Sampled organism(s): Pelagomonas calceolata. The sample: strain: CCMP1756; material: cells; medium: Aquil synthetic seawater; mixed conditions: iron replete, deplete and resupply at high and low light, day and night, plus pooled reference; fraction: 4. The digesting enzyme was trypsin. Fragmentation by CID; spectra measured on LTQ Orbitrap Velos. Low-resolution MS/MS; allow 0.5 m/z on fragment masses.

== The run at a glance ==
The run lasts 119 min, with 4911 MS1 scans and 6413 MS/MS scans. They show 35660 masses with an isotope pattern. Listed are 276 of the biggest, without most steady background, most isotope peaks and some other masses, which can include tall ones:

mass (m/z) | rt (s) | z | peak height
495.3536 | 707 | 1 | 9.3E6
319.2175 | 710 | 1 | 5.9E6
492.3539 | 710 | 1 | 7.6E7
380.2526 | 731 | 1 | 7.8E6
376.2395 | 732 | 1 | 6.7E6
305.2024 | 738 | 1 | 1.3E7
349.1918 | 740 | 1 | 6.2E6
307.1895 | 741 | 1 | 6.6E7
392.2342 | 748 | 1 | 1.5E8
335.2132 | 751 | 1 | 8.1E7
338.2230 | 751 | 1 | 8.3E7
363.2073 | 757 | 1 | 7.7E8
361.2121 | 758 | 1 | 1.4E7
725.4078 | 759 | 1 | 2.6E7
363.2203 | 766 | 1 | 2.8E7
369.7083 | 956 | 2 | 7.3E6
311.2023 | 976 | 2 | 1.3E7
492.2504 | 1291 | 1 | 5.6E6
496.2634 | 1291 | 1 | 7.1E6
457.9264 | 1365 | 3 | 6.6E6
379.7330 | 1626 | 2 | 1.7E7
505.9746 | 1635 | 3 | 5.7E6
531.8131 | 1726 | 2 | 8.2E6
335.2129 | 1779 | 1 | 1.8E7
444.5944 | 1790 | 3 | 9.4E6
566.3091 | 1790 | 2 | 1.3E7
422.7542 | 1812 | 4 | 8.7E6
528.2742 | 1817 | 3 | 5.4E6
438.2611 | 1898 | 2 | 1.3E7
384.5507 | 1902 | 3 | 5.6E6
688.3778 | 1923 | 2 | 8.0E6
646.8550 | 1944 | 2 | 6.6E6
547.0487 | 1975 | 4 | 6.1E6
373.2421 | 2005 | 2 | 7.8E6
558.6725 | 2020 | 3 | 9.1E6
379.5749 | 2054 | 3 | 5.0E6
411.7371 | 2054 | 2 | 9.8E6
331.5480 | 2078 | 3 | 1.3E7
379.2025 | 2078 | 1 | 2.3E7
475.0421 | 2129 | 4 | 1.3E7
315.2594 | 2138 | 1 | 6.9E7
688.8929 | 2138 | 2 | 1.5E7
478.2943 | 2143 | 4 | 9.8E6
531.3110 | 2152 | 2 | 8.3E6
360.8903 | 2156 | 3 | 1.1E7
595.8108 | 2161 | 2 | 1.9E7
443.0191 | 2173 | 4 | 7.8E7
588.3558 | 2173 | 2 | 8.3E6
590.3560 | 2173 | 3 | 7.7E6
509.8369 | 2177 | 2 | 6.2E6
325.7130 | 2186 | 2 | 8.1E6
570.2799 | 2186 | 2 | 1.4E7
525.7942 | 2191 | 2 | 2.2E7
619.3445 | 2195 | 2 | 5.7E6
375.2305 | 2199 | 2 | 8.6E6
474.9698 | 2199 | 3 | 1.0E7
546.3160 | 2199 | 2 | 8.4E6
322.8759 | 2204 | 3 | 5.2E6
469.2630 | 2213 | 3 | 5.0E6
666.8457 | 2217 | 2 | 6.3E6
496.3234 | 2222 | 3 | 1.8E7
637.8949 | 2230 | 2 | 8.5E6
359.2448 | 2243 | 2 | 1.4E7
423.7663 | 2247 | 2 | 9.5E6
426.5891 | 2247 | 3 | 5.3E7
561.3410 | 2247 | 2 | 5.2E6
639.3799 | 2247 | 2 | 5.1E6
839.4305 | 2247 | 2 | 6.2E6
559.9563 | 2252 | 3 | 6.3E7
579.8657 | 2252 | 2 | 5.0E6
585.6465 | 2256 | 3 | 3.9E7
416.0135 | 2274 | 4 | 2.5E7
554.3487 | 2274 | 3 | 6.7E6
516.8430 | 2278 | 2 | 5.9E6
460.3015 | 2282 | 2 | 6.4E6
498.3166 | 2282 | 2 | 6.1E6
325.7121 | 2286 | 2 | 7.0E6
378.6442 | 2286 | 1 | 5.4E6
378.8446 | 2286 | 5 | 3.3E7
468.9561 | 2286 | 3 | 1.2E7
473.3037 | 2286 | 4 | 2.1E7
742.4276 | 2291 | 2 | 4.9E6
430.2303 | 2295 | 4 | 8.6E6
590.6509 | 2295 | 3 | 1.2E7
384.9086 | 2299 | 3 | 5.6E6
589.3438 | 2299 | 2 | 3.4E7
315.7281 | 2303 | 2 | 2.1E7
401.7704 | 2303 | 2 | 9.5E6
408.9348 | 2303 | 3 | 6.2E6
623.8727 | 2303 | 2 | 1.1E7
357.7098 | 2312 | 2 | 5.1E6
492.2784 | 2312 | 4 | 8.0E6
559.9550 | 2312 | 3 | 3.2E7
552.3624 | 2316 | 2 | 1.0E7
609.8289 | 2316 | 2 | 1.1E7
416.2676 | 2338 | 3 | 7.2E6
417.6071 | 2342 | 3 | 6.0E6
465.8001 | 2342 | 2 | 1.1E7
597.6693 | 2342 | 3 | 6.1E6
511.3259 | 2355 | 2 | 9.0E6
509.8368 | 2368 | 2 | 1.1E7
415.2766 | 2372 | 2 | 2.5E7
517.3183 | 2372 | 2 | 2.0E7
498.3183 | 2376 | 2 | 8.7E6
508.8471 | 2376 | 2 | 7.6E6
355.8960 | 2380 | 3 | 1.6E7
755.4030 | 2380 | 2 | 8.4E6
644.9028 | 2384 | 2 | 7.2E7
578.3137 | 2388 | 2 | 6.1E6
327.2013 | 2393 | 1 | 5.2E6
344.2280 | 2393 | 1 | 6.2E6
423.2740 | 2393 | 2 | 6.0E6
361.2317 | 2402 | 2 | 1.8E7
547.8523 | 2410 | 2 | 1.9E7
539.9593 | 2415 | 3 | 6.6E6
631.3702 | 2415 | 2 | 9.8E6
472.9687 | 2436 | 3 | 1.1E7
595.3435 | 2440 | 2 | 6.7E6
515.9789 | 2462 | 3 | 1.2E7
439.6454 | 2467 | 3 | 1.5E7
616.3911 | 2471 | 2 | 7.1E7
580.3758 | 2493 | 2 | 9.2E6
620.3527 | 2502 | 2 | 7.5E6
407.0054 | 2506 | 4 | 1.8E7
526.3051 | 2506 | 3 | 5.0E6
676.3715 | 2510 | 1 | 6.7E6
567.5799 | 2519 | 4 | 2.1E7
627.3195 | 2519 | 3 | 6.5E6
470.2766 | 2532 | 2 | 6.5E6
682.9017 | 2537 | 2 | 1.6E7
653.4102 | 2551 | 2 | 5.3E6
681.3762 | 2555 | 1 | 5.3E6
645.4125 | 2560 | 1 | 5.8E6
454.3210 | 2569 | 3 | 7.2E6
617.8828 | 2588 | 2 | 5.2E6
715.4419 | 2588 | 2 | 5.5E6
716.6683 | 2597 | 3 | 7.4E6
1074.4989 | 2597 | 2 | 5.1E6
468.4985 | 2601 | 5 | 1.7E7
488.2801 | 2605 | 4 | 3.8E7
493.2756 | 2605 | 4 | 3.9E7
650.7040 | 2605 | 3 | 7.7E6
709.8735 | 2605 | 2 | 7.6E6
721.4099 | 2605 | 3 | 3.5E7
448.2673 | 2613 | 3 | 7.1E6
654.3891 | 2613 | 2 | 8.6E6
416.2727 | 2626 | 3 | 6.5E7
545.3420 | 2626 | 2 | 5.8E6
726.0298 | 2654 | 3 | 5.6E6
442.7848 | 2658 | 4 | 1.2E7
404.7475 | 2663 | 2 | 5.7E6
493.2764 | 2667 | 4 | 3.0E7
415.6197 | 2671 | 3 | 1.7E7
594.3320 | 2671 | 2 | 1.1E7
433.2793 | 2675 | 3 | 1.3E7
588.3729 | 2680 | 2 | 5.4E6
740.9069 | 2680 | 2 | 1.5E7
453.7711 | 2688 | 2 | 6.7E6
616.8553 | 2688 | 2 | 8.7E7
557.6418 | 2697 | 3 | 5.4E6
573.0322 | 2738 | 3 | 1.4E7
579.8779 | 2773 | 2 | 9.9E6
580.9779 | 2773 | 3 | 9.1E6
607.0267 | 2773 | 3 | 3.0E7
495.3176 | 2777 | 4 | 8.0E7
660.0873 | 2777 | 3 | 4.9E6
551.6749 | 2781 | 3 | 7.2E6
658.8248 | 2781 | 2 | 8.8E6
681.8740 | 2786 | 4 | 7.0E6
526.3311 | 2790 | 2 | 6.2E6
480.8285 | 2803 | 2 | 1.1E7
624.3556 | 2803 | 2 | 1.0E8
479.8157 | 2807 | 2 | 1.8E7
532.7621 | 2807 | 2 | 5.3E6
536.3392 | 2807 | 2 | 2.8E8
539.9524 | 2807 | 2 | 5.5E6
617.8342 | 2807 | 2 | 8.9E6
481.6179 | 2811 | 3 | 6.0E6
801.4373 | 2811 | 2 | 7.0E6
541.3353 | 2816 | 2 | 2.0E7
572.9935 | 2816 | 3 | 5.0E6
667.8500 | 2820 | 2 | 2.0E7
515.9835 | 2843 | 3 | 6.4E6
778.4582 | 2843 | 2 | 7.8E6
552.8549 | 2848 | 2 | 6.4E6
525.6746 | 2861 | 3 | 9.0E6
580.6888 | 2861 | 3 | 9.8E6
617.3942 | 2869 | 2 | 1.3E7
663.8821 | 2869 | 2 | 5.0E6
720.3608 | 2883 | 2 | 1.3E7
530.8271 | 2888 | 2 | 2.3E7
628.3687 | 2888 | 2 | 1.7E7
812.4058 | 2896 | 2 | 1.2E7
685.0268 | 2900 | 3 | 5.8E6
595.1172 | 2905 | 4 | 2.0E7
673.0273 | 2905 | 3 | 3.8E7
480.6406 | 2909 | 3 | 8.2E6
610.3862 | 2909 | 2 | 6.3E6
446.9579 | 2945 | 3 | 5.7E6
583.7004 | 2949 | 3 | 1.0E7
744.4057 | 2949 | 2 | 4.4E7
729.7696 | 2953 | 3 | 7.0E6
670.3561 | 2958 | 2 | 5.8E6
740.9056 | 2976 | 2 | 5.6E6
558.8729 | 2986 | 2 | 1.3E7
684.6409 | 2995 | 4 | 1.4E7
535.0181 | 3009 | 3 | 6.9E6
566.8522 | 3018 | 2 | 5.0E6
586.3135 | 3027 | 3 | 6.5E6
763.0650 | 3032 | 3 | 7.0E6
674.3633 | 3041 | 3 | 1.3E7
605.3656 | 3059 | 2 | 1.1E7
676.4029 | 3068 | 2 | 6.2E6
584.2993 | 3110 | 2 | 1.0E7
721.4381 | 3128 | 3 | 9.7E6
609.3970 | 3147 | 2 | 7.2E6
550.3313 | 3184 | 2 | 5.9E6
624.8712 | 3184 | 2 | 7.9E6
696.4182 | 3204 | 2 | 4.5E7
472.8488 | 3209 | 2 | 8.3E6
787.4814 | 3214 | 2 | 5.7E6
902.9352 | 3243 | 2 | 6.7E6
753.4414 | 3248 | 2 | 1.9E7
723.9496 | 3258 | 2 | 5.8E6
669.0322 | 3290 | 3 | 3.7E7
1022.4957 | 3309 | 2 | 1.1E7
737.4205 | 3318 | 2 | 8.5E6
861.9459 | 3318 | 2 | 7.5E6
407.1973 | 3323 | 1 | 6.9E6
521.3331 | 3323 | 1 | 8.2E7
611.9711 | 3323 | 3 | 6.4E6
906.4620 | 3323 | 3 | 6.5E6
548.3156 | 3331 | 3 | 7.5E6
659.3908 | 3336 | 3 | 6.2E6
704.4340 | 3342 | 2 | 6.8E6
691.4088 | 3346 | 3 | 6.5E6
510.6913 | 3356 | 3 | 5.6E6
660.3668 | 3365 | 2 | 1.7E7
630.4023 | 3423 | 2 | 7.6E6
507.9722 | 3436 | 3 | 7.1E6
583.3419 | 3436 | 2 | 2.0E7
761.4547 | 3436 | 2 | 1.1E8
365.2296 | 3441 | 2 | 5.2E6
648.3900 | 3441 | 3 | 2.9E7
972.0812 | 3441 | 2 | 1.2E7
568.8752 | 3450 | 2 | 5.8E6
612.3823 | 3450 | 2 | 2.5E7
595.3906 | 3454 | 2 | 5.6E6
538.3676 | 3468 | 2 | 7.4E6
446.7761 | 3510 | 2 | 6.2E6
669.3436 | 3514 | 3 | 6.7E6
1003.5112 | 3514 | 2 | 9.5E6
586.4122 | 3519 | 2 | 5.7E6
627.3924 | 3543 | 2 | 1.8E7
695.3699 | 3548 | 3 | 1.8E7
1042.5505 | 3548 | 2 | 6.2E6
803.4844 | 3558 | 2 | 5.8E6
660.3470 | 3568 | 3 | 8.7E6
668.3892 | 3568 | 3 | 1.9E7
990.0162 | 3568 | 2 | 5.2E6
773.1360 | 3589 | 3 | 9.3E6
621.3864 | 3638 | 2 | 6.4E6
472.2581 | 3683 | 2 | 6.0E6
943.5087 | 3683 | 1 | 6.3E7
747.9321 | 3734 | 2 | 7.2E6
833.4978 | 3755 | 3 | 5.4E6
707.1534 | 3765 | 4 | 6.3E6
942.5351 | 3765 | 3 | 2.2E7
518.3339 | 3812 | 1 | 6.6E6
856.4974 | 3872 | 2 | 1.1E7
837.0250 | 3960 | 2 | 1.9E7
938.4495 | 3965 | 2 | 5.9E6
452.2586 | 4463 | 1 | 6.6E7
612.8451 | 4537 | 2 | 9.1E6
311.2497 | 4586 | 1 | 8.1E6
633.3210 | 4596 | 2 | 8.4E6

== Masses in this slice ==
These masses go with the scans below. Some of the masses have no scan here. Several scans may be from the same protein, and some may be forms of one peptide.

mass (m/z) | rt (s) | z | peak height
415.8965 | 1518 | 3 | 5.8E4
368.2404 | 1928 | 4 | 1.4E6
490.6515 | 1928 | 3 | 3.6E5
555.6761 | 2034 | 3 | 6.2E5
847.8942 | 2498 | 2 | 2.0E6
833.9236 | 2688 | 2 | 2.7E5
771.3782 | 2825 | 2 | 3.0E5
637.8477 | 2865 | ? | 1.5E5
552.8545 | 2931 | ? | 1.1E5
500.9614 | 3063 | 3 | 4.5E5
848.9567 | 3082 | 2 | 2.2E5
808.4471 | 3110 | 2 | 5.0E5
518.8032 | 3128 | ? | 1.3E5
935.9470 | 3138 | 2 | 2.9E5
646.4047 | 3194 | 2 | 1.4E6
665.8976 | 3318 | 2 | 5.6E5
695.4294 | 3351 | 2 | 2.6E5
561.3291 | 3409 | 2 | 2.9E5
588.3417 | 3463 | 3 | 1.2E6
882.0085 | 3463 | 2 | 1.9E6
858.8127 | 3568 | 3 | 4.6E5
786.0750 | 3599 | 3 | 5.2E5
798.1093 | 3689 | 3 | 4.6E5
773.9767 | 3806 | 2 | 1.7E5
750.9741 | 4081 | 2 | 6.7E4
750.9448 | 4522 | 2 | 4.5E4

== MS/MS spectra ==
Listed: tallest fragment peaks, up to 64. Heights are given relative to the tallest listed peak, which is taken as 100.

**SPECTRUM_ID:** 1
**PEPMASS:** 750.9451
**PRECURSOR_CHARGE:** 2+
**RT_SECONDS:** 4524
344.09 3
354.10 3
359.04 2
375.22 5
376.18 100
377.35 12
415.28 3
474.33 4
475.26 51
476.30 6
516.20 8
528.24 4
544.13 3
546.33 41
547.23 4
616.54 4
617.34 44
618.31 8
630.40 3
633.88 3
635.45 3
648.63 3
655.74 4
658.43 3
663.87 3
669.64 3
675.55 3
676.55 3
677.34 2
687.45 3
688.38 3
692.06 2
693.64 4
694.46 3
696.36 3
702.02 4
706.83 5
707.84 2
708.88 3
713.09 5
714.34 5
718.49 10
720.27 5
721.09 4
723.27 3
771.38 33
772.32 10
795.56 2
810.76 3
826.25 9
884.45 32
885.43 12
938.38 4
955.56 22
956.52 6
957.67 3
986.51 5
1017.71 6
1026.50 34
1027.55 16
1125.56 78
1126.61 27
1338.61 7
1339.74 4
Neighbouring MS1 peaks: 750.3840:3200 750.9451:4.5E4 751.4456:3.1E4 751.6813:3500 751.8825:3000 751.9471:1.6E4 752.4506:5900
Ions assigned: 376.18: y1 +K(+229.16), 475.26: y2 +V, 546.33: y3 +A, 617.34: y4 +A, 344.09: b3 +(+42.01)-STL, 415.28: b4 +A, 544.13: b5 +E, 771.38: b7 +NL, 884.45: b8 +I, 955.56: b9 +A, 1026.50: b10 +A, 1125.56: b11 +V, 528.24: y3-H2O, 938.38: b9-NH3, 516.20: a5, 377.35: y1 iso1, 476.30: y2 iso1, 547.23: y3 iso1, 618.31: y4 iso1, 772.32: b7 iso1, 885.43: b8 iso1, 956.52: b9 iso1, 1027.55: b10 iso1, 1126.61: b11 iso1
Assignment: (+42.01)-STLAENLIAAVK(+229.16)
ID confidence: 0.99

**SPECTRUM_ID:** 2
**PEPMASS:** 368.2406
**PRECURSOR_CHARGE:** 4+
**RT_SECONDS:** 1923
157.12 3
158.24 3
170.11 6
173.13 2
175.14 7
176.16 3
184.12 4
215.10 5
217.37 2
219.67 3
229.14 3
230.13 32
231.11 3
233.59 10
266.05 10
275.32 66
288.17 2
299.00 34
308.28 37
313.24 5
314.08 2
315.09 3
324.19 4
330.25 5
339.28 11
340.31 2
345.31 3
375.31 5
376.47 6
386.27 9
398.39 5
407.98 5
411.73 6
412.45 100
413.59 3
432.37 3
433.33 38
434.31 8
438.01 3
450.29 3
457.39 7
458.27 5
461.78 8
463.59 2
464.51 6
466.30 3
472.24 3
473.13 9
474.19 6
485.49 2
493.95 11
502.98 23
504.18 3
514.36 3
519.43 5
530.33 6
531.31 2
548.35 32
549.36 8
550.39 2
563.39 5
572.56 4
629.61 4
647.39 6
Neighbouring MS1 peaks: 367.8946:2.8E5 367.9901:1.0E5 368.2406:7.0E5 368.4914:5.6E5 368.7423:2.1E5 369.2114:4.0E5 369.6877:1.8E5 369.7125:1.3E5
Ions assigned: 433.33: y2 +GK(+229.16), 548.35: y3 +D, 647.39: y4 +V, 502.98: y5++ +K(+229.16), 466.30: b2 +(+229.16)-HV, 233.59: b2++, 412.45: b3++ +K(+229.16), 308.28: b4+++ +V, 493.95: y5-H2O++, 339.28: a1, 434.31: y2 iso1, 549.36: y3 iso1
Assignment: (+229.16)-HVK(+229.16)VDGK(+229.16)
ID confidence: 0.99

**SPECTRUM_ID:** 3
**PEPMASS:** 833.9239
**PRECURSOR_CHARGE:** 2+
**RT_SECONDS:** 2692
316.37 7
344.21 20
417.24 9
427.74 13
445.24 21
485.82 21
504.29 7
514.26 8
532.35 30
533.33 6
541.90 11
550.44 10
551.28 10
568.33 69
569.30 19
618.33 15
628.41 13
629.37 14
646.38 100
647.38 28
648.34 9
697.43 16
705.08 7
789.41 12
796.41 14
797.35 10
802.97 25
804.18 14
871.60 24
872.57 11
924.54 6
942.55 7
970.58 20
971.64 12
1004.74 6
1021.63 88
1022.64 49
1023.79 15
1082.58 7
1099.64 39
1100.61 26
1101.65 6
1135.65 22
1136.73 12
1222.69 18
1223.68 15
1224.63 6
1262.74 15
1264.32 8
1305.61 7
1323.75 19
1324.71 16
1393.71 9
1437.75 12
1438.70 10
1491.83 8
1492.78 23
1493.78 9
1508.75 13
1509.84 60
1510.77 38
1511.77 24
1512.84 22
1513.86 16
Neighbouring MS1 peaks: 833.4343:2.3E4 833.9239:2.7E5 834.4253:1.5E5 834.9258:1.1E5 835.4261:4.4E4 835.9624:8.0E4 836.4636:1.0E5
Ions assigned: 568.33: y4, 697.43: y5 +E, 796.41: y6 +V, 924.54: y7 +Q, 1021.63: y8 +P, 1135.65: y9 +N, 1222.69: y10 +S, 1323.75: y11 +T, 344.21: b1 +(+229.16)-N, 445.24: b2 +T, 532.35: b3 +S, 646.38: b4 +N, 871.60: b6 +PQ, 970.58: b7 +V, 1099.64: b8 +E, 1262.74: b9 +Y, 1393.71: b10 +M, 1492.78: b11 +V, 1305.61: y11-H2O, 514.26: b3-H2O, 628.41: b4-H2O, 629.37: b4-NH3, 1082.58: b8-NH3, 316.37: a1, 417.24: a2, 504.29: a3, 618.33: a4, 942.55: a7, 533.33: b3 iso1, 569.30: y4 iso1, 647.38: b4 iso1, 872.57: b6 iso1, 971.64: b7 iso1, 1022.64: y8 iso1, 1100.61: b8 iso1, 1136.73: y9 iso1, 1223.68: y10 iso1, 1324.71: y11 iso1, 1493.78: b11 iso1
Assignment: (+229.16)-NTSNPQVEYMVR
ID confidence: 0.99

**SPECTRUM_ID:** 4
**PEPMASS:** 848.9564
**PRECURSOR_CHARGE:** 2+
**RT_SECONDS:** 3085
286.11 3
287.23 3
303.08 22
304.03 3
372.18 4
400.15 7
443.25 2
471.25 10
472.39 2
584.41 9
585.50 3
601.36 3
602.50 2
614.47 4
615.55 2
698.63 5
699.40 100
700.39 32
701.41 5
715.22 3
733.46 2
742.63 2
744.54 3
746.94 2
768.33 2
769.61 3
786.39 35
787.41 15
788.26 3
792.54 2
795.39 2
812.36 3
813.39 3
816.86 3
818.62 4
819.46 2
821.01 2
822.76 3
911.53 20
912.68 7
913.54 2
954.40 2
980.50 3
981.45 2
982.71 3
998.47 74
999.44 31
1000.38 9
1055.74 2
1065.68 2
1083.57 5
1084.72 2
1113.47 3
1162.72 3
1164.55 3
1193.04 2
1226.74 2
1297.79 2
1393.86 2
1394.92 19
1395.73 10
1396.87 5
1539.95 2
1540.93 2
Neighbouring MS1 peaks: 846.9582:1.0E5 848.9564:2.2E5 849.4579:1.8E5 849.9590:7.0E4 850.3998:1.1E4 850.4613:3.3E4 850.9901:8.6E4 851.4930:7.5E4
Ions assigned: 303.08: y2 +QR, 715.22: y6, 786.39: y7 +A, 998.47: y9 +PD, 1113.47: y10 +D, 471.25: b3 +(+229.16)-GLA, 584.41: b4 +L, 699.40: b5 +D, 911.53: b7 +PD, 1083.57: b9 +AT, 286.11: y2-NH3, 768.33: y7-H2O, 980.50: y9-H2O, 1065.68: b9-H2O, 1162.72: b10-H2O, 372.18: a2, 443.25: a3, 472.39: b3 iso1, 585.50: b4 iso1, 700.39: b5 iso1, 787.41: y7 iso1, 912.68: b7 iso1, 999.44: y9 iso1, 1084.72: b9 iso1
Assignment: (+229.16)-GLALDPDATPVDQR
ID confidence: 0.99

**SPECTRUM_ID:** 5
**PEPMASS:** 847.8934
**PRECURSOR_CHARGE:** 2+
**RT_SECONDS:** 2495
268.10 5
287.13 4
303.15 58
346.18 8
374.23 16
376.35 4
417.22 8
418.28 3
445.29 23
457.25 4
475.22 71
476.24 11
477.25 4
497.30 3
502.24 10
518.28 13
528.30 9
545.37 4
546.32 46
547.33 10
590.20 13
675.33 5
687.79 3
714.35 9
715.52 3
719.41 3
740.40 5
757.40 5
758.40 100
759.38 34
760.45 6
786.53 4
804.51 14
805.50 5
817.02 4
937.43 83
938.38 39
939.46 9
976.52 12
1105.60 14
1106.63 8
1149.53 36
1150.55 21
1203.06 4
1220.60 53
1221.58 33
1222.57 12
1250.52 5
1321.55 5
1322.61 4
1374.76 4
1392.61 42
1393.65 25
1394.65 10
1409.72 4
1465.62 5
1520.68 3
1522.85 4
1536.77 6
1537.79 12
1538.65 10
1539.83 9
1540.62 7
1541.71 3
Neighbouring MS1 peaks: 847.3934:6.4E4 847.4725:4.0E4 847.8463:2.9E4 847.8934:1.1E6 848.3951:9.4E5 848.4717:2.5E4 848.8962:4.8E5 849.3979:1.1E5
Ions assigned: 303.15: y3 +GAR, 475.22: y5 +GD, 590.20: y6 +D, 719.41: y7 +E, 937.43: y9 +AF, 1149.53: y11 +PD, 1250.52: y12 +T, 1321.55: y13 +A, 287.13: b1 +(+229.16)-G, 374.23: b2 +S, 445.29: b3 +A, 546.32: b4 +T, 758.40: b6 +PD, 976.52: b8 +AF, 1105.60: b9 +E, 1220.60: b10 +D, 1392.61: b12 +GD, 1520.68: b14 +GA, 457.25: y5-H2O, 528.30: b4-H2O, 740.40: b6-H2O, 346.18: a2, 417.22: a3, 518.28: a4, 476.24: y5 iso1, 547.33: b4 iso1, 759.38: b6 iso1, 938.38: y9 iso1, 1106.63: b9 iso1, 1150.55: y11 iso1, 1221.58: b10 iso1, 1322.61: y13 iso1, 1393.65: b12 iso1
Assignment: (+229.16)-GSATPDAFEDGDGAR
ID confidence: 0.99

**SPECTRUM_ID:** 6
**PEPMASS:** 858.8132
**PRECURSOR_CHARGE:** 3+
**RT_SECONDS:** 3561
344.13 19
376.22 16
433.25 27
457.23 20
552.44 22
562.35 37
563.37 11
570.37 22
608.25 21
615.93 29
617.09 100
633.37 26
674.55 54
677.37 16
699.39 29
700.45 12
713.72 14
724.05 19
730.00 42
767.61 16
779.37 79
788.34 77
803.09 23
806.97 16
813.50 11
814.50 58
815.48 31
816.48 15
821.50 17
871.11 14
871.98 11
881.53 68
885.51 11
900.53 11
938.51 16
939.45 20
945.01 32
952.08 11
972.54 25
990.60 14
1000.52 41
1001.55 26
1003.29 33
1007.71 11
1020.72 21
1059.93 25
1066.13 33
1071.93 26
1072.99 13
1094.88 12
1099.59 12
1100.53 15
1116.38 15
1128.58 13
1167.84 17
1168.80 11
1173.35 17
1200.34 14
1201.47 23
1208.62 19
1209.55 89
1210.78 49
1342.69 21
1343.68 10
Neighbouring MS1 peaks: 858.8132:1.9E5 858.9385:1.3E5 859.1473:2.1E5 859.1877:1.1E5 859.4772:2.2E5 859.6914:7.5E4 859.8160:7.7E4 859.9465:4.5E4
Ions assigned: 376.22: y1 +K(+229.16), 433.25: y2 +G, 562.35: y3 +E, 633.37: y4 +A, 990.60: y5 +K(+229.16), 617.09: y7++ +EL, 674.55: y8++ +D, 724.05: y9++ +V, 788.34: y10++ +Q, 938.51: y13++ +DAD, 1003.29: y14++ +E, 1116.38: y16++ +LL, 344.13: b1 +(+229.16)-N, 457.23: b2 +L, 570.37: b3 +L, 699.39: b4 +E, 814.50: b5 +D, 885.51: b6 +A, 1000.52: b7 +D, 1128.58: b8 +Q, 1342.69: b10 +VD, 552.44: y6++ or b3-H2O, 972.54: a7 or y5-H2O, 563.37: y3 iso1, 700.45: b4 iso1, 815.48: b5 iso1, 1001.55: b7 iso1, 1343.68: b10 iso1
Assignment: (+229.16)-NLLEDADQVDELK(+229.16)AEGK(+229.16)
ID confidence: 0.99

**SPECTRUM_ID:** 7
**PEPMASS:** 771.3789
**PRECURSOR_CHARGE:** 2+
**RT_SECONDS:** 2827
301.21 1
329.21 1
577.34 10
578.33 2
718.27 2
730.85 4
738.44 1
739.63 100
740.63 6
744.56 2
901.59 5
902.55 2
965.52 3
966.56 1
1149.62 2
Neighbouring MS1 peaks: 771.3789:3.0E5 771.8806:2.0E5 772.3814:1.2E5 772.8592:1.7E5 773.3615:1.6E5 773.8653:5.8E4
Ions assigned: 577.34: y4, 329.21: b1 +(+229.16)-V, 965.52: b7, 301.21: a1, 578.33: y4 iso1, 966.56: b7 iso1
Assignment: (+229.16)-VSSM(+15.99)SLDLC(+57.02)ER
ID confidence: 0.60
Also possible: something else, probability 0.40

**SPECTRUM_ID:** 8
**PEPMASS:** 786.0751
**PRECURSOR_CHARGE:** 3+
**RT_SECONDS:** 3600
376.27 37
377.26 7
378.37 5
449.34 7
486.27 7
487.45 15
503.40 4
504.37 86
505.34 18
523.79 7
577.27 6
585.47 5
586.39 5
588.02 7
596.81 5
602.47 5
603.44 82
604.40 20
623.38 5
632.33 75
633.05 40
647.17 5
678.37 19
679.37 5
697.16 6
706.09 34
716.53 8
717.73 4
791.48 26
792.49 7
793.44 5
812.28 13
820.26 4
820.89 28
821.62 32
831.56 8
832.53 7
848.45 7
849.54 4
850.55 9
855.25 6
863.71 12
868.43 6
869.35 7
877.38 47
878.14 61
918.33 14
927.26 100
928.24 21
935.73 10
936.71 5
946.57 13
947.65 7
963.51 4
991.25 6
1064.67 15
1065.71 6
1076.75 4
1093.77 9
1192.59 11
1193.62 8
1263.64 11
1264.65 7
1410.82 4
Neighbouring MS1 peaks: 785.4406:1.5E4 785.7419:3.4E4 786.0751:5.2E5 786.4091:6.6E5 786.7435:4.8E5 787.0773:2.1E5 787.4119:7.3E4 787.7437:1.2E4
Ions assigned: 376.27: y1 +K(+229.16), 504.37: y2 +Q, 603.44: y3 +V, 716.53: y4 +I, 831.56: y5 +D, 946.57: y6 +D, 1093.77: y7 +F, 678.37: b4, 791.48: b5 +I, 848.45: b6 +G, 1064.67: b8 +SE, 1192.59: b9 +Q, 596.81: b9++, 1263.64: b10 +A, 632.33: b10++, 1410.82: b11 +F, 706.09: b11++, 820.89: b13++ +DD, 877.38: b14++ +I, 927.26: b15++ +V, 991.25: b16++ +Q, 585.47: y3-H2O, 586.39: y3-NH3, 523.79: b8-H2O++, 623.38: b10-H2O++, 868.43: b14-H2O++, 377.26: y1 iso1, 505.34: y2 iso1, 604.40: y3 iso1, 679.37: b4 iso1, 717.73: y4 iso1, 792.49: b5 iso1, 849.54: b6 iso1, 947.65: y6 iso1, 1065.71: b8 iso1, 1193.62: b9 iso1, 1264.65: b10 iso1
Assignment: (+229.16)-AM(+15.99)TEIGSEQAFDDIVQK(+229.16)
ID confidence: 0.99

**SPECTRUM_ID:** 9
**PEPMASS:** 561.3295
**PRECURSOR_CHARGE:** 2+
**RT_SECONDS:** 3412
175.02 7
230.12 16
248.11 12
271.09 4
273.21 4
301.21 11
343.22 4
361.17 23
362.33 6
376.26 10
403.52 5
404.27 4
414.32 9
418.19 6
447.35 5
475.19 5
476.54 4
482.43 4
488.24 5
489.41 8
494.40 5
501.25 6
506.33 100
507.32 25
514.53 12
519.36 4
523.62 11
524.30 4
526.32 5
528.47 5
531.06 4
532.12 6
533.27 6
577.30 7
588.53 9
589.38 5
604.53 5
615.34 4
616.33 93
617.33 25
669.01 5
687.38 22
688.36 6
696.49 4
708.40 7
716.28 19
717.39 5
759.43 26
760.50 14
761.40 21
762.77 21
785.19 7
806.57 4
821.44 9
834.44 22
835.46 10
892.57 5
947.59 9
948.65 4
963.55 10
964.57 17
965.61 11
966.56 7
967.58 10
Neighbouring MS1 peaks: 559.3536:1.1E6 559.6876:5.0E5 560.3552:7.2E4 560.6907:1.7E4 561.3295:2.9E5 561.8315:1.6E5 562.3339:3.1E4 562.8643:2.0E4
Ions assigned: 175.02: y1 +R, 506.33: y4 +AFL, 708.40: y6 +SD, 821.44: y7 +L, 301.21: b1 +(+229.16)-A, 414.32: b2 +L, 501.25: b3 +S, 616.33: b4 +D, 687.38: b5 +A, 834.44: b6 +F, 947.59: b7 +L, 271.09: y2-NH3, 418.19: y3-NH3, 488.24: y4-H2O, 273.21: a1, 507.32: y4 iso1, 617.33: b4 iso1, 688.36: b5 iso1, 835.46: b6 iso1, 948.65: b7 iso1
Assignment: (+229.16)-ALSDAFLR
ID confidence: 0.95

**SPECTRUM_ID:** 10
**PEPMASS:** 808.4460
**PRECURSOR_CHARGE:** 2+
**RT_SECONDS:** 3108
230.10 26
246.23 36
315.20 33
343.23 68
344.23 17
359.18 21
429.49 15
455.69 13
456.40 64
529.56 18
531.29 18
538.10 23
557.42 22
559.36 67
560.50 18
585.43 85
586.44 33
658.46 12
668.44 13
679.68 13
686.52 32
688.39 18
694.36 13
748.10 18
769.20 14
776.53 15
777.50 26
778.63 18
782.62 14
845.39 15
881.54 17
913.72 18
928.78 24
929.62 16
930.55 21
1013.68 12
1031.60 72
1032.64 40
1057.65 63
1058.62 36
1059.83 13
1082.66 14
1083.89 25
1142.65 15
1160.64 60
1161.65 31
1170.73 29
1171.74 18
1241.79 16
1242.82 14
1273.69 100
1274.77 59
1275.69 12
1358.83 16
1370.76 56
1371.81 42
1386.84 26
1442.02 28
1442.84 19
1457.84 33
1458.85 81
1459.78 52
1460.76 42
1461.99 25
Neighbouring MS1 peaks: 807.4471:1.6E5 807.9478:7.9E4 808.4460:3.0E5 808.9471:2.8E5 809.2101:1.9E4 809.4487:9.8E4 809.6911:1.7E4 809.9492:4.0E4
Ions assigned: 246.23: y2 +AR, 559.36: y5 +LAE, 688.39: y6 +E, 930.55: y8 +NQ, 1031.60: y9 +T, 1160.64: y10 +E, 1273.69: y11 +L, 343.23: b1 +(+229.16)-L, 456.40: b2 +L, 585.43: b3 +E, 686.52: b4 +T, 1057.65: b7 +NQE, 1170.73: b8 +L, 1241.79: b9 +A, 1370.76: b10 +E, 1142.65: y10-H2O, 668.44: b4-H2O, 782.62: b5-H2O, 315.20: a1, 557.42: a3, 658.46: a4, 560.50: y5 iso1, 586.44: b3 iso1, 1032.64: y9 iso1, 1058.62: b7 iso1, 1161.65: y10 iso1, 1171.74: b8 iso1, 1242.82: b9 iso1, 1274.77: y11 iso1, 1371.81: b10 iso1
Assignment: (+229.16)-LLETNQELAEAR
ID confidence: 0.99

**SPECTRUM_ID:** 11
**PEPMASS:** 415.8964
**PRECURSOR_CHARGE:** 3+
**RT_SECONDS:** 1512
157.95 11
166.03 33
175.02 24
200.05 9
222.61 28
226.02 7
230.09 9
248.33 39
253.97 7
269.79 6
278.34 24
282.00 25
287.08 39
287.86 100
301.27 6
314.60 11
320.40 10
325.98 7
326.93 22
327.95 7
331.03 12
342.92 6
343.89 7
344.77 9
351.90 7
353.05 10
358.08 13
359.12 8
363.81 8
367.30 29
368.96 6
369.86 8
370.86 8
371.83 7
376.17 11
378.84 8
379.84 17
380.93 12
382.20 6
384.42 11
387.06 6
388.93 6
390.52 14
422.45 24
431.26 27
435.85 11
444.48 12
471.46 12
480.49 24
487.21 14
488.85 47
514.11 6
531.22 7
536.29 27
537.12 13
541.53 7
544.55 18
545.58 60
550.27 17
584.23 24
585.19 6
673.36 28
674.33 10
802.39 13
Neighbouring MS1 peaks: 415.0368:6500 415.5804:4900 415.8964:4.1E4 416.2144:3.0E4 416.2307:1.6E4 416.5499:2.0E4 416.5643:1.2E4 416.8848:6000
Ions assigned: 175.02: y1 +R, 166.03: y2++ +R, 287.08: y4++ +EI, 344.77: y5++ +D, 253.97: y6+++ +A, 487.21: b2 +(+229.16)-EQ, 673.36: b4 +AD, 802.39: b5 +E, 536.29: b7++ +IR, 331.03: y2 or a1, 444.48: y7++ or y3, 674.33: b4 iso1
Assignment: (+229.16)-EQADEIRR
ID confidence: 0.90

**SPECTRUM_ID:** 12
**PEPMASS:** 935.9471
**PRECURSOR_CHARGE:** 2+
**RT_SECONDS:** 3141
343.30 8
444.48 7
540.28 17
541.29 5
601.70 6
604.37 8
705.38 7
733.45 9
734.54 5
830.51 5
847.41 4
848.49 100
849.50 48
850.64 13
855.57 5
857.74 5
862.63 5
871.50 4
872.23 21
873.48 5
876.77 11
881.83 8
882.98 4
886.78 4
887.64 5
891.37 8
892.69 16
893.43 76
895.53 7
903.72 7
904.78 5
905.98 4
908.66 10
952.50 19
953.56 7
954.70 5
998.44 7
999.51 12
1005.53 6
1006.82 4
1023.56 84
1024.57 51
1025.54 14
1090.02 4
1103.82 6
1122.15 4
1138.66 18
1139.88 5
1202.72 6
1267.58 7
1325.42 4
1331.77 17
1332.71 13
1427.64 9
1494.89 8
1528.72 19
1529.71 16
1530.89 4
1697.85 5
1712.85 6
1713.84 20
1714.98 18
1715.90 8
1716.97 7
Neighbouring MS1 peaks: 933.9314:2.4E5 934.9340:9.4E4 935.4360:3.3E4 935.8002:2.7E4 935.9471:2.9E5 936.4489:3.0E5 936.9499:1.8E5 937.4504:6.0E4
Ions assigned: 540.28: y4, 855.57: y7 +SVE, 952.50: y8 +P, 1023.56: y9 +A, 1138.66: y10 +D, 1267.58: y11 +E, 1427.64: y12 +C(+57.02), 1528.72: y13 +T, 343.30: b1 +(+229.16)-L, 444.48: b2 +T, 604.37: b3 +C(+57.02), 733.45: b4 +E, 848.49: b5 +D, 1202.72: b9, 1331.77: b10 +E, 1494.89: b11 +Y, 1005.53: y9-H2O, 830.51: b5-H2O, 998.44: b7-H2O, 999.51: b7-NH3, 541.29: y4 iso1, 734.54: b4 iso1, 849.50: b5 iso1, 953.56: y8 iso1, 1024.57: y9 iso1, 1332.71: b10 iso1, 1529.71: y13 iso1
Assignment: (+229.16)-LTC(+57.02)EDAPSVEYMAR
ID confidence: 0.99

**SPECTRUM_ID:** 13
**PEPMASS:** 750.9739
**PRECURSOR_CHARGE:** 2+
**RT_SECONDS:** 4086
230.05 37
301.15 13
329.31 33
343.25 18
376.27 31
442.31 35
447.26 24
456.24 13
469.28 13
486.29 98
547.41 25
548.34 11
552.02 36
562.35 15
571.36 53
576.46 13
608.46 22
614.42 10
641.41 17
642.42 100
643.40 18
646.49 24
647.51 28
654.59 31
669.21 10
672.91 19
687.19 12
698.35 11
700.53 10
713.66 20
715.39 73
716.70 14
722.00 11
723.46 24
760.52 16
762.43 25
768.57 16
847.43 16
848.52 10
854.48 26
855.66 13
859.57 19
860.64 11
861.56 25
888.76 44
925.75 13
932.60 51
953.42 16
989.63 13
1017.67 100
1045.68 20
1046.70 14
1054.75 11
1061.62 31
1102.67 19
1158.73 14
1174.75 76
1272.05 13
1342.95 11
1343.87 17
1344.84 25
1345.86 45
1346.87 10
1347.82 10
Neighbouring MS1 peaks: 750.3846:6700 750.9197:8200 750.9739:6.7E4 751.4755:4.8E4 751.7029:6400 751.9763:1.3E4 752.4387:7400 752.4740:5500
Ions assigned: 376.27: y1 +K(+229.16), 447.26: y2 +A, 576.46: y3 +E, 647.51: y4 +A, 760.52: y5 +L, 859.57: y6 +V, 1045.68: y8 +GE, 1158.73: y9 +I, 343.25: b1 +(+229.16)-L, 456.24: b2 +I, 642.42: b4 +GE, 854.48: b6 +VL, 925.75: b7 +A, 1054.75: b8 +E, 723.46: b5-H2O, 614.42: a4, 643.40: b4 iso1, 855.66: b6 iso1, 860.64: y6 iso1, 1046.70: y8 iso1
Assignment: (+229.16)-LIGEVLAEAK(+229.16)
ID confidence: 0.99

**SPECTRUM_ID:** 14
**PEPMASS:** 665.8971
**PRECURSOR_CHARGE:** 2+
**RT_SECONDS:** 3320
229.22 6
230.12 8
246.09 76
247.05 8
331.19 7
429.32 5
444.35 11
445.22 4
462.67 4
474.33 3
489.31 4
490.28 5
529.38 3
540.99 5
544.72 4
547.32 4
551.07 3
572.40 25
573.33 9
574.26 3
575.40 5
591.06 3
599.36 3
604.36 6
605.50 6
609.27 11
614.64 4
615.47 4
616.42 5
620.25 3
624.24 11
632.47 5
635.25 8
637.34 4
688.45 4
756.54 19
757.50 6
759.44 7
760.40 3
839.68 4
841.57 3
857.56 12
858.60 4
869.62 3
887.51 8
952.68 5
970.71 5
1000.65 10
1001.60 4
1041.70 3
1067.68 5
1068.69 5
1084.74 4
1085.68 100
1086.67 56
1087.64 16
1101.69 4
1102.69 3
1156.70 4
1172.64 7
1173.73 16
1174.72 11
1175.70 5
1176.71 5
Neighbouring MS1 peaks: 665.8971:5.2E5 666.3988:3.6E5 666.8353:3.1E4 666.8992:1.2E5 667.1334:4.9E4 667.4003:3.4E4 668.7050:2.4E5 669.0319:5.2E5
Ions assigned: 246.09: y2 +AR, 474.33: y4 +LD, 575.40: y5 +T, 688.45: y6 +L, 759.44: y7 +A, 887.51: y8 +Q, 1000.65: y9 +L, 331.19: b1 +(+229.16)-T, 444.35: b2 +L, 572.40: b3 +Q, 756.54: b5 +AL, 857.56: b6 +T, 970.71: b7 +L, 1085.68: b8 +D, 1156.70: b9 +A, 229.22: y2-NH3, 952.68: b7-H2O, 1067.68: b8-H2O, 1068.69: b8-NH3, 445.22: b2 iso1, 573.33: b3 iso1, 757.50: b5 iso1, 760.40: y7 iso1, 858.60: b6 iso1, 1001.60: y9 iso1, 1086.67: b8 iso1
Assignment: (+229.16)-TLQALTLDAR
ID confidence: 0.99

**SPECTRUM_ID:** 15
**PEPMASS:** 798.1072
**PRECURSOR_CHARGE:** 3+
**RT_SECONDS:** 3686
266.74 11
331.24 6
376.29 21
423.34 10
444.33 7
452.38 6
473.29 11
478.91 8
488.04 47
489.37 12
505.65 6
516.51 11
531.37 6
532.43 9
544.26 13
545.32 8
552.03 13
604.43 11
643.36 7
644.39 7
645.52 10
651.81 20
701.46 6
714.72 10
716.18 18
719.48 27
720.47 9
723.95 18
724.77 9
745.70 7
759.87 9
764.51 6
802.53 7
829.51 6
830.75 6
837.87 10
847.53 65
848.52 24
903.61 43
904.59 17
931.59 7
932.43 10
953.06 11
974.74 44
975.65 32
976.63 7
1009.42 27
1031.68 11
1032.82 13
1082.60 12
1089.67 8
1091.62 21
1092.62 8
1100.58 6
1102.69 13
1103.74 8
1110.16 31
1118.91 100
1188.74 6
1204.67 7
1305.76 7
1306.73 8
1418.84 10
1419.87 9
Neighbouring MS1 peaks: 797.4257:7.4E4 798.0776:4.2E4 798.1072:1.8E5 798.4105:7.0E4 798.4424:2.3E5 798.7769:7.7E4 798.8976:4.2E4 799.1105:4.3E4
Ions assigned: 532.43: y2 +K(+229.16)R, 423.34: y5++ +ALE, 974.74: y6 +E, 488.04: y6++, 1089.67: y7 +D, 1188.74: y8 +V, 651.81: y9++ +I, 716.18: y10++ +E, 1031.68: y17++, 331.24: b1 +(+229.16)-T, 444.33: b2 +L, 531.37: b3 +S, 645.52: b5 +GG, 1091.62: b9, 1204.67: b10 +I, 1418.84: b12 +VD, 1100.58: b17-H2O++, 975.65: y6 iso1, 1092.62: b9 iso1, 1419.87: b12 iso1
Assignment: (+229.16)-TLSGGSTEEIVDEALEK(+229.16)R
ID confidence: 0.95

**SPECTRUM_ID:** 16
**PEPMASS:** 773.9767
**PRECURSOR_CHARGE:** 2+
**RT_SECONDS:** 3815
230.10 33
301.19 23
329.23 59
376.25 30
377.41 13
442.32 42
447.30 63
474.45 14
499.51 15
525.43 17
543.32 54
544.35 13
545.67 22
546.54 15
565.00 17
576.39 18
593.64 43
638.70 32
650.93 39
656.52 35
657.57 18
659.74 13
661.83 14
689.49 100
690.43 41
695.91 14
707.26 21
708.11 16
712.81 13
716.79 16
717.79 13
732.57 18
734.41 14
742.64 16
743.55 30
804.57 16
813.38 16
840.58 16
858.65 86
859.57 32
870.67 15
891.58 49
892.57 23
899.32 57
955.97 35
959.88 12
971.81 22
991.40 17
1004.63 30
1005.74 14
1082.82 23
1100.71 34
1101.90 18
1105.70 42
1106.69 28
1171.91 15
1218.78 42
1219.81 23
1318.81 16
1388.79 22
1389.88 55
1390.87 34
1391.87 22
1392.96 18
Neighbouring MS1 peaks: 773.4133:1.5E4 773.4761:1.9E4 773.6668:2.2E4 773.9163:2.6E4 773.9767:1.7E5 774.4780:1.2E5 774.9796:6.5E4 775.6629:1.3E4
Ions assigned: 376.25: y1 +K(+229.16), 447.30: y2 +A, 576.39: y3 +E, 689.49: y4 +L, 804.57: y5 +D, 891.58: y6 +S, 1004.63: y7 +L, 1105.70: y8 +T, 1218.78: y9 +L, 329.23: b1 +(+229.16)-V, 442.32: b2 +L, 543.32: b3 +T, 656.52: b4 +L, 743.55: b5 +S, 858.65: b6 +D, 1100.71: b8 +LE, 525.43: b3-H2O, 840.58: b6-H2O, 301.19: a1, 544.35: b3 iso1, 657.57: b4 iso1, 690.43: y4 iso1, 859.57: b6 iso1, 892.57: y6 iso1, 1005.74: y7 iso1, 1101.90: b8 iso1, 1106.69: y8 iso1, 1219.81: y9 iso1
Assignment: (+229.16)-VLTLSDLEAK(+229.16)
ID confidence: 0.99

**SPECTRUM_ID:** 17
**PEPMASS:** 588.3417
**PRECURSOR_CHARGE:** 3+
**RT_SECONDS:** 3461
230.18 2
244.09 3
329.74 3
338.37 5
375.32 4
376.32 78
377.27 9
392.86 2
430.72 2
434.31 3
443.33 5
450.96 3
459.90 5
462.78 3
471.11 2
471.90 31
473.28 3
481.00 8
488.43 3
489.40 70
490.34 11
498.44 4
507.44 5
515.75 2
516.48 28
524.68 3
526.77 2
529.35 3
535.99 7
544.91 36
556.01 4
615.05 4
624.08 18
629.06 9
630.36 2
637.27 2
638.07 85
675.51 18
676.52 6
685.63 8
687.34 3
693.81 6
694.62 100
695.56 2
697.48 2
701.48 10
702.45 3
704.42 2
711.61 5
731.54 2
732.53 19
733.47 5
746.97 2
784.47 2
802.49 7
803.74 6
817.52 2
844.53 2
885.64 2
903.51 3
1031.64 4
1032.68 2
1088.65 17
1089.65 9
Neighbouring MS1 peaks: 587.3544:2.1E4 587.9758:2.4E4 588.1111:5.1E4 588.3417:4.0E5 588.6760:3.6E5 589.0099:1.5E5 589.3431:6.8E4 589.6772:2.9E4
Ions assigned: 376.32: y1 +K(+229.16), 489.40: y2 +L, 675.51: y3 +W, 732.53: y4 +G, 529.35: b3 +(+229.16)-GIE, 630.36: b4 +T, 701.48: b5 +A, 802.49: b6 +T, 903.51: b7 +T, 1031.64: b9 +GA, 516.48: b9++, 1088.65: b10 +G, 544.91: b10++, 638.07: b11++ +W, 694.62: b12++ +L, 784.47: b6-H2O, 471.90: b8-H2O++, 629.06: b11-H2O++, 685.63: b12-H2O++, 377.27: y1 iso1, 490.34: y2 iso1, 676.52: y3 iso1, 702.45: b5 iso1, 733.47: y4 iso1, 1032.68: b9 iso1, 1089.65: b10 iso1
Assignment: (+229.16)-GIETATTGAGWLK(+229.16)
ID confidence: 0.99

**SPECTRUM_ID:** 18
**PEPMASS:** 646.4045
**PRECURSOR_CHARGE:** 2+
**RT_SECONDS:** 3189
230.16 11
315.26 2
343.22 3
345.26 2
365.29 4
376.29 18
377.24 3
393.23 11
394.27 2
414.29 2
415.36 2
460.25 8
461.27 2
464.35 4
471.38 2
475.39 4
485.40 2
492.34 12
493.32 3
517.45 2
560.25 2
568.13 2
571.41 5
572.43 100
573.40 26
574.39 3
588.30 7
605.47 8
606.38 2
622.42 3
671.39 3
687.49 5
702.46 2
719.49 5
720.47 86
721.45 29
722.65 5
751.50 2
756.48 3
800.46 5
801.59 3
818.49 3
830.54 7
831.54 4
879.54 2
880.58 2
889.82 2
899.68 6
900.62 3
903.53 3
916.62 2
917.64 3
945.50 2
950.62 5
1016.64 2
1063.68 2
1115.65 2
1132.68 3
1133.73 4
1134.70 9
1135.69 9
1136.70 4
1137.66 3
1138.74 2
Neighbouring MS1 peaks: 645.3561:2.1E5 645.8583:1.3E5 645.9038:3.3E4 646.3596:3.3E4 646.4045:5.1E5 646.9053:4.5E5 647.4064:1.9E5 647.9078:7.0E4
Ions assigned: 376.29: y1 +K(+229.16), 475.39: y2 +V, 572.43: y3 +P, 687.49: y4 +D, 899.68: y6 +VL, 393.23: b1 +(+229.16)-Y, 492.34: b2 +V, 605.47: b3 +L, 720.47: b4 +D, 916.62: b6 +PV, 702.46: b4-H2O, 365.29: a1, 464.35: a2, 377.24: y1 iso1, 394.27: b1 iso1, 493.32: b2 iso1, 573.40: y3 iso1, 606.38: b3 iso1, 721.45: b4 iso1, 900.62: y6 iso1
Assignment: (+229.16)-YVLDPVK(+229.16)
ID confidence: 0.99

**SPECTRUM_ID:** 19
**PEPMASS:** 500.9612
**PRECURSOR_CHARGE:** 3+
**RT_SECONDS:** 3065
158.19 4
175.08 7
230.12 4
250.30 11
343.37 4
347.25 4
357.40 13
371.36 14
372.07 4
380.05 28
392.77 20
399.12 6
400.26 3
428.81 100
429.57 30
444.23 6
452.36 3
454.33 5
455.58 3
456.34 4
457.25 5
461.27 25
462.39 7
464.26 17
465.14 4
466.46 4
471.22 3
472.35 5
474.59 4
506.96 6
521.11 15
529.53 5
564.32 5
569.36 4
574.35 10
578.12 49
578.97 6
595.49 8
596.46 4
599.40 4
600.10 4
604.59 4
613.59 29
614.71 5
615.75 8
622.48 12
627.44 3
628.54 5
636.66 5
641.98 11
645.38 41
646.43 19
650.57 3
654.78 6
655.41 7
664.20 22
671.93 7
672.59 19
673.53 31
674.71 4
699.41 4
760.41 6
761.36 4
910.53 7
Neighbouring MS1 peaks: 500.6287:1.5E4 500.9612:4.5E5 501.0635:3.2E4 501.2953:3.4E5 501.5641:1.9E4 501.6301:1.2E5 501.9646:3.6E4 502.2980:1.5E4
Ions assigned: 175.08: y1 +R, 347.25: y3 +AT, 461.27: y4 +N, 574.35: y5 +I, 645.38: y6 +A, 760.41: y7 +D, 343.37: b1 +(+229.16)-L, 250.30: b2++ +R, 371.36: b4++ +LE, 428.81: b5++ +D, 464.26: b6++ +A, 521.11: b7++ +I, 578.12: b8++ +N, 613.59: b9++ +A, 664.20: b10++ +T, 462.39: y4 iso1, 646.43: y6 iso1
Assignment: (+229.16)-LRLEDAINATR
ID confidence: 0.99

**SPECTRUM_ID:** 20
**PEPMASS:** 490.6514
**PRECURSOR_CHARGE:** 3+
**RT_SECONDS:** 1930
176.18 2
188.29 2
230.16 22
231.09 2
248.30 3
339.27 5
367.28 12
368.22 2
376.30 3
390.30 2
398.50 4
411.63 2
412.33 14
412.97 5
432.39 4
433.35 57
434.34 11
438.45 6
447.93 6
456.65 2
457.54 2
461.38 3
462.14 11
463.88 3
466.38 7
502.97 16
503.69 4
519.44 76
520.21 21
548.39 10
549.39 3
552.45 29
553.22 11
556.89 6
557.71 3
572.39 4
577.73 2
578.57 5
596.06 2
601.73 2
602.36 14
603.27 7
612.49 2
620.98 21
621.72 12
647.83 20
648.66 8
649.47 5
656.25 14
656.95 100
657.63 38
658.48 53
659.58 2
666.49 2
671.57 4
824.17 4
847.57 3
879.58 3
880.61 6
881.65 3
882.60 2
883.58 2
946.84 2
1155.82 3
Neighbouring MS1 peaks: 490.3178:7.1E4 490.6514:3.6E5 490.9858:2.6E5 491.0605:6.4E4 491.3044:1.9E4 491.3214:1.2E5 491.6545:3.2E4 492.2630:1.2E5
The same neutral mass as scan 2, in a different charge state and at about the same time. Recurring here: that scan's b2, b3++, y2, y3 and y5++.
Ions assigned: 376.30: y1 +K(+229.16), 433.35: y2 +G, 548.39: y3 +D, 502.97: y5++ +K(+229.16)V, 552.45: y6++ +V, 367.28: b1 +(+229.16)-H, 466.38: b2 +V, 412.33: b3++ +K(+229.16), 462.14: b4++ +V, 519.44: b5++ +D, 339.27: a1, 438.45: a2, 368.22: b1 iso1, 434.34: y2 iso1, 549.39: y3 iso1
Assignment: (+229.16)-HVK(+229.16)VDGK(+229.16)
ID confidence: 0.99

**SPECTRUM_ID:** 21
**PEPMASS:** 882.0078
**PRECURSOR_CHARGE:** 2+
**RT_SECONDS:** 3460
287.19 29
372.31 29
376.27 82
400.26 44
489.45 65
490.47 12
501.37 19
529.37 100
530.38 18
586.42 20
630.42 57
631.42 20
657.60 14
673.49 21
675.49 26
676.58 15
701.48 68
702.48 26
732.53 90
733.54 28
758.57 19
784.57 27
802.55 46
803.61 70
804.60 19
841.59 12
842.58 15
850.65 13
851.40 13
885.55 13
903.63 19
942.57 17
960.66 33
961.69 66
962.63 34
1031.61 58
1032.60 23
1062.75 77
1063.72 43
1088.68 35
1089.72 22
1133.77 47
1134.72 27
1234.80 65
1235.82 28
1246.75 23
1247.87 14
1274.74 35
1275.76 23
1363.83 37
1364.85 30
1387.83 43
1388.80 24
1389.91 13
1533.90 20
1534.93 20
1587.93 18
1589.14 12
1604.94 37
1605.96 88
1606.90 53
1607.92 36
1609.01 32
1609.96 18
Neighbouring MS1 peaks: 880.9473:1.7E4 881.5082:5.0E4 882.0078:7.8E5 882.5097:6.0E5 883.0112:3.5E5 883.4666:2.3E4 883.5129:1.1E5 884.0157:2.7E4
Same neutral mass as scan 17, at another charge and at about the same time. Recurring here: that scan's b6, b7, b9, b10, y1, y2, y3 and y4.
Ions assigned: 376.27: y1 +K(+229.16), 489.45: y2 +L, 675.49: y3 +W, 732.53: y4 +G, 803.61: y5 +A, 961.69: y7 +TG, 1062.75: y8 +T, 1133.77: y9 +A, 1234.80: y10 +T, 1363.83: y11 +E, 287.19: b1 +(+229.16)-G, 400.26: b2 +I, 529.37: b3 +E, 630.42: b4 +T, 701.48: b5 +A, 802.55: b6 +T, 903.63: b7 +T, 960.66: b8 +G, 1031.61: b9 +A, 1088.68: b10 +G, 1274.74: b11 +W, 1387.83: b12 +L, 657.60: y3-H2O, 842.58: y6-H2O, 784.57: b6-H2O, 885.55: b7-H2O, 942.57: b8-H2O, 372.31: a2, 501.37: a3, 673.49: a5, 1246.75: a11, 490.47: y2 iso1, 530.38: b3 iso1, 631.42: b4 iso1, 676.58: y3 iso1, 702.48: b5 iso1, 733.54: y4 iso1, 804.60: y5 iso1, 962.63: y7 iso1, 1032.60: b9 iso1, 1063.72: y8 iso1, 1089.72: b10 iso1, 1134.72: y9 iso1, 1235.82: y10 iso1, 1275.76: b11 iso1, 1364.85: y11 iso1, 1388.80: b12 iso1
Assignment: (+229.16)-GIETATTGAGWLK(+229.16)
ID confidence: 0.99

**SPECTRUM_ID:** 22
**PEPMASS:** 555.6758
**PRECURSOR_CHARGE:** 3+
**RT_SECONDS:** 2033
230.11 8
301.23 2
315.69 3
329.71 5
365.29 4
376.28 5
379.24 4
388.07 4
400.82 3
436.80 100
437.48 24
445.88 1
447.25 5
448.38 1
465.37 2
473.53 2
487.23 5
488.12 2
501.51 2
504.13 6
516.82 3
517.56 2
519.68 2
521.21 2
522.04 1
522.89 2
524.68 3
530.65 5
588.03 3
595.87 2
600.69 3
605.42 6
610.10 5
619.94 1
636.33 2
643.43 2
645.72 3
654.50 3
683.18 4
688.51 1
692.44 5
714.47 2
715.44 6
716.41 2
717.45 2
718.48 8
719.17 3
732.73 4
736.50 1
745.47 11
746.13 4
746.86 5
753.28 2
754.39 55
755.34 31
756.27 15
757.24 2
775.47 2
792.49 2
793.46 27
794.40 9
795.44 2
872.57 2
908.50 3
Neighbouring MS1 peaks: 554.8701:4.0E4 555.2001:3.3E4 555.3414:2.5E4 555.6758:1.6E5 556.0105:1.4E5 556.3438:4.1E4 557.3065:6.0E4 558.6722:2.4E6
Ions assigned: 376.28: y1 +K(+229.16), 447.25: y2 +A, 605.42: y4 +GT, 692.44: y5 +S, 793.46: y6 +T, 908.50: y7 +D, 329.71: b2++ +(+229.16)-AK(+229.16), 379.24: b3++ +V, 436.80: b4++ +D, 775.47: y6-H2O, 448.38: y2 iso1, 794.40: y6 iso1
Assignment: (+229.16)-AK(+229.16)VDTSGTAK(+229.16)
ID confidence: 0.99

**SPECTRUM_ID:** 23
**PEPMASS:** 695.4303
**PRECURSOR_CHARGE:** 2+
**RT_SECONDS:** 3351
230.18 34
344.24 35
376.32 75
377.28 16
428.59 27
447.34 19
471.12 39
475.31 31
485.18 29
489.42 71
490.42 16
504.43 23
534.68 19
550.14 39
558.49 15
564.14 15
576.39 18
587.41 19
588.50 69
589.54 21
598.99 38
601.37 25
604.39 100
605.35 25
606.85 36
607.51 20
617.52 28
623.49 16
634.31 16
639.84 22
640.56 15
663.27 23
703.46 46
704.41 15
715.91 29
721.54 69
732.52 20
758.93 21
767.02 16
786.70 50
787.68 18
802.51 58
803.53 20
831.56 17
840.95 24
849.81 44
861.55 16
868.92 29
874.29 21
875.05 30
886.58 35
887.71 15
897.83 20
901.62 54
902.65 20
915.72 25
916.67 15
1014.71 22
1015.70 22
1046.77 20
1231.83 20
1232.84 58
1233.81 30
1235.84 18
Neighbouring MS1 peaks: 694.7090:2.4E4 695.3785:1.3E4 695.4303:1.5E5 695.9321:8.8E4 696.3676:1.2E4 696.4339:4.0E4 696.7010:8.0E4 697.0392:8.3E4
Ions assigned: 376.32: y1 +K(+229.16), 489.42: y2 +L, 588.50: y3 +V, 786.70: y5 +VV, 915.72: y6 +E, 1046.77: y7 +M, 344.24: b1 +(+229.16)-N, 475.31: b2 +M, 604.39: b3 +E, 703.46: b4 +V, 802.51: b5 +V, 901.62: b6 +V, 1014.71: b7 +L, 587.41: b3-NH3, 447.34: a2, 576.39: a3, 377.28: y1 iso1, 490.42: y2 iso1, 589.54: y3 iso1, 605.35: b3 iso1, 704.41: b4 iso1, 787.68: y5 iso1, 803.53: b5 iso1, 902.65: b6 iso1, 916.67: y6 iso1
Assignment: (+229.16)-NMEVVVLK(+229.16)
ID confidence: 0.99

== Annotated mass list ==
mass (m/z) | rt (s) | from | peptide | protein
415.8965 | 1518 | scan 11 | (+229.16)-EQADEIRR | -
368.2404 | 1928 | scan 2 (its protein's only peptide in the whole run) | (+229.16)-HVK(+229.16)VDGK(+229.16) | 40S ribosomal protein S4 (A0A8J2SF97) (rests on one peptide)
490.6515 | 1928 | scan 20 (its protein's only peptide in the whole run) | (+229.16)-HVK(+229.16)VDGK(+229.16) | 40S ribosomal protein S4 (A0A8J2SF97) (rests on one peptide)
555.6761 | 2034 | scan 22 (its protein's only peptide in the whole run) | (+229.16)-AK(+229.16)VDTSGTAK(+229.16) | 4-hydroxy-tetrahydrodipicolinate reductase (A0A7S4A4U9) (rests on one peptide)
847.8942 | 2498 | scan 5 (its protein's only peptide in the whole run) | (+229.16)-GSATPDAFEDGDGAR | protein-synthesizing GTPase (A0A7S4A8Q2) (rests on one peptide)
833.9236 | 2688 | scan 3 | (+229.16)-NTSNPQVEYMVR | Intraflagellar transport protein 56 (A0A8J2SAD0)
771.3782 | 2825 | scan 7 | (+229.16)-VSSM(+15.99)SLDLC(+57.02)ER (uncertain) | Diaminopimelate decarboxylase (A0A8J2X7A5), if the peptide is right
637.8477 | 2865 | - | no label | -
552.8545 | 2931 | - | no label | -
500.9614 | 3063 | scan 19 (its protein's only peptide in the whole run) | (+229.16)-LRLEDAINATR | 60 kDa chaperonin (A0A7S4E343) (rests on one peptide)
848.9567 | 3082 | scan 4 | (+229.16)-GLALDPDATPVDQR | SH3 domain-containing protein (A0A8J2WE11)
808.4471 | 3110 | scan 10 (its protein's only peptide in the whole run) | (+229.16)-LLETNQELAEAR | Apple domain-containing protein (A0A8J2WXN7) (rests on one peptide)
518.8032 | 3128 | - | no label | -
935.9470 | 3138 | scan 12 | (+229.16)-LTC(+57.02)EDAPSVEYMAR | Proteasome subunit alpha type (A0A8J2WPP2)
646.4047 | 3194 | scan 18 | (+229.16)-YVLDPVK(+229.16) | Uncharacterized protein (A0A7S4A0Z6)
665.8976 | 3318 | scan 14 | (+229.16)-TLQALTLDAR | SH3 domain-containing protein (A0A8J2WE11)
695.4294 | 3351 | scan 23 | (+229.16)-NMEVVVLK(+229.16) | Proteasome subunit alpha type (A0A8J2WPP2)
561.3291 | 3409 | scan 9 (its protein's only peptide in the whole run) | (+229.16)-ALSDAFLR | Peptidase M14 domain-containing protein (A0A8J2SW11) (rests on one peptide)
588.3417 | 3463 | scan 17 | (+229.16)-GIETATTGAGWLK(+229.16) | Uncharacterized protein (A0A7S4A0Z6)
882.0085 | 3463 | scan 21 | (+229.16)-GIETATTGAGWLK(+229.16) | Uncharacterized protein (A0A7S4A0Z6)
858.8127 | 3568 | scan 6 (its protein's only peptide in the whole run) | (+229.16)-NLLEDADQVDELK(+229.16)AEGK(+229.16) | Eukaryotic translation initiation factor 3 subunit E (A0A8J2X072) (rests on one peptide)
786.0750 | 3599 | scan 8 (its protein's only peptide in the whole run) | (+229.16)-AM(+15.99)TEIGSEQAFDDIVQK(+229.16) | Thioredoxin domain-containing protein (A0A8J2SPR0) (rests on one peptide)
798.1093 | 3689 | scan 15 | (+229.16)-TLSGGSTEEIVDEALEK(+229.16)R | SH3 domain-containing protein (A0A8J2WE11)
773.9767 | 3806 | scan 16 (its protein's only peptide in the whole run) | (+229.16)-VLTLSDLEAK(+229.16) | PDZ domain-containing protein (A0A8J2WWR7) (rests on one peptide)
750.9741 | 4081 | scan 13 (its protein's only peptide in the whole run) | (+229.16)-LIGEVLAEAK(+229.16) | Uncharacterized protein (A0A8J2SP29) (rests on one peptide)
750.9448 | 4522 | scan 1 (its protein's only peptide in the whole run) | (+42.01)-STLAENLIAAVK(+229.16) | AB hydrolase-1 domain-containing protein (A0A7S4EAB2) (rests on one peptide)

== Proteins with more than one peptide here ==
- Scans 4, 14 and 15: 3 peptides of SH3 domain-containing protein (PECAL_1P09120, A0A8J2WE11). These scans cover residues 19-36, 49-58 and 541-554 of its 709 residues.
- Scans 12 and 23: 2 peptides of Proteasome subunit alpha type (PECAL_4P27230, A0A8J2WPP2). These scans cover residues 102-115 and 211-218 of its 259 residues.
- Scans 17, 18 and 21: 2 peptides of Uncharacterized protein (PCAL00307_LOCUS15311, A0A7S4A0Z6). These scans cover residues 58-70 and 184-190 of its 264 residues.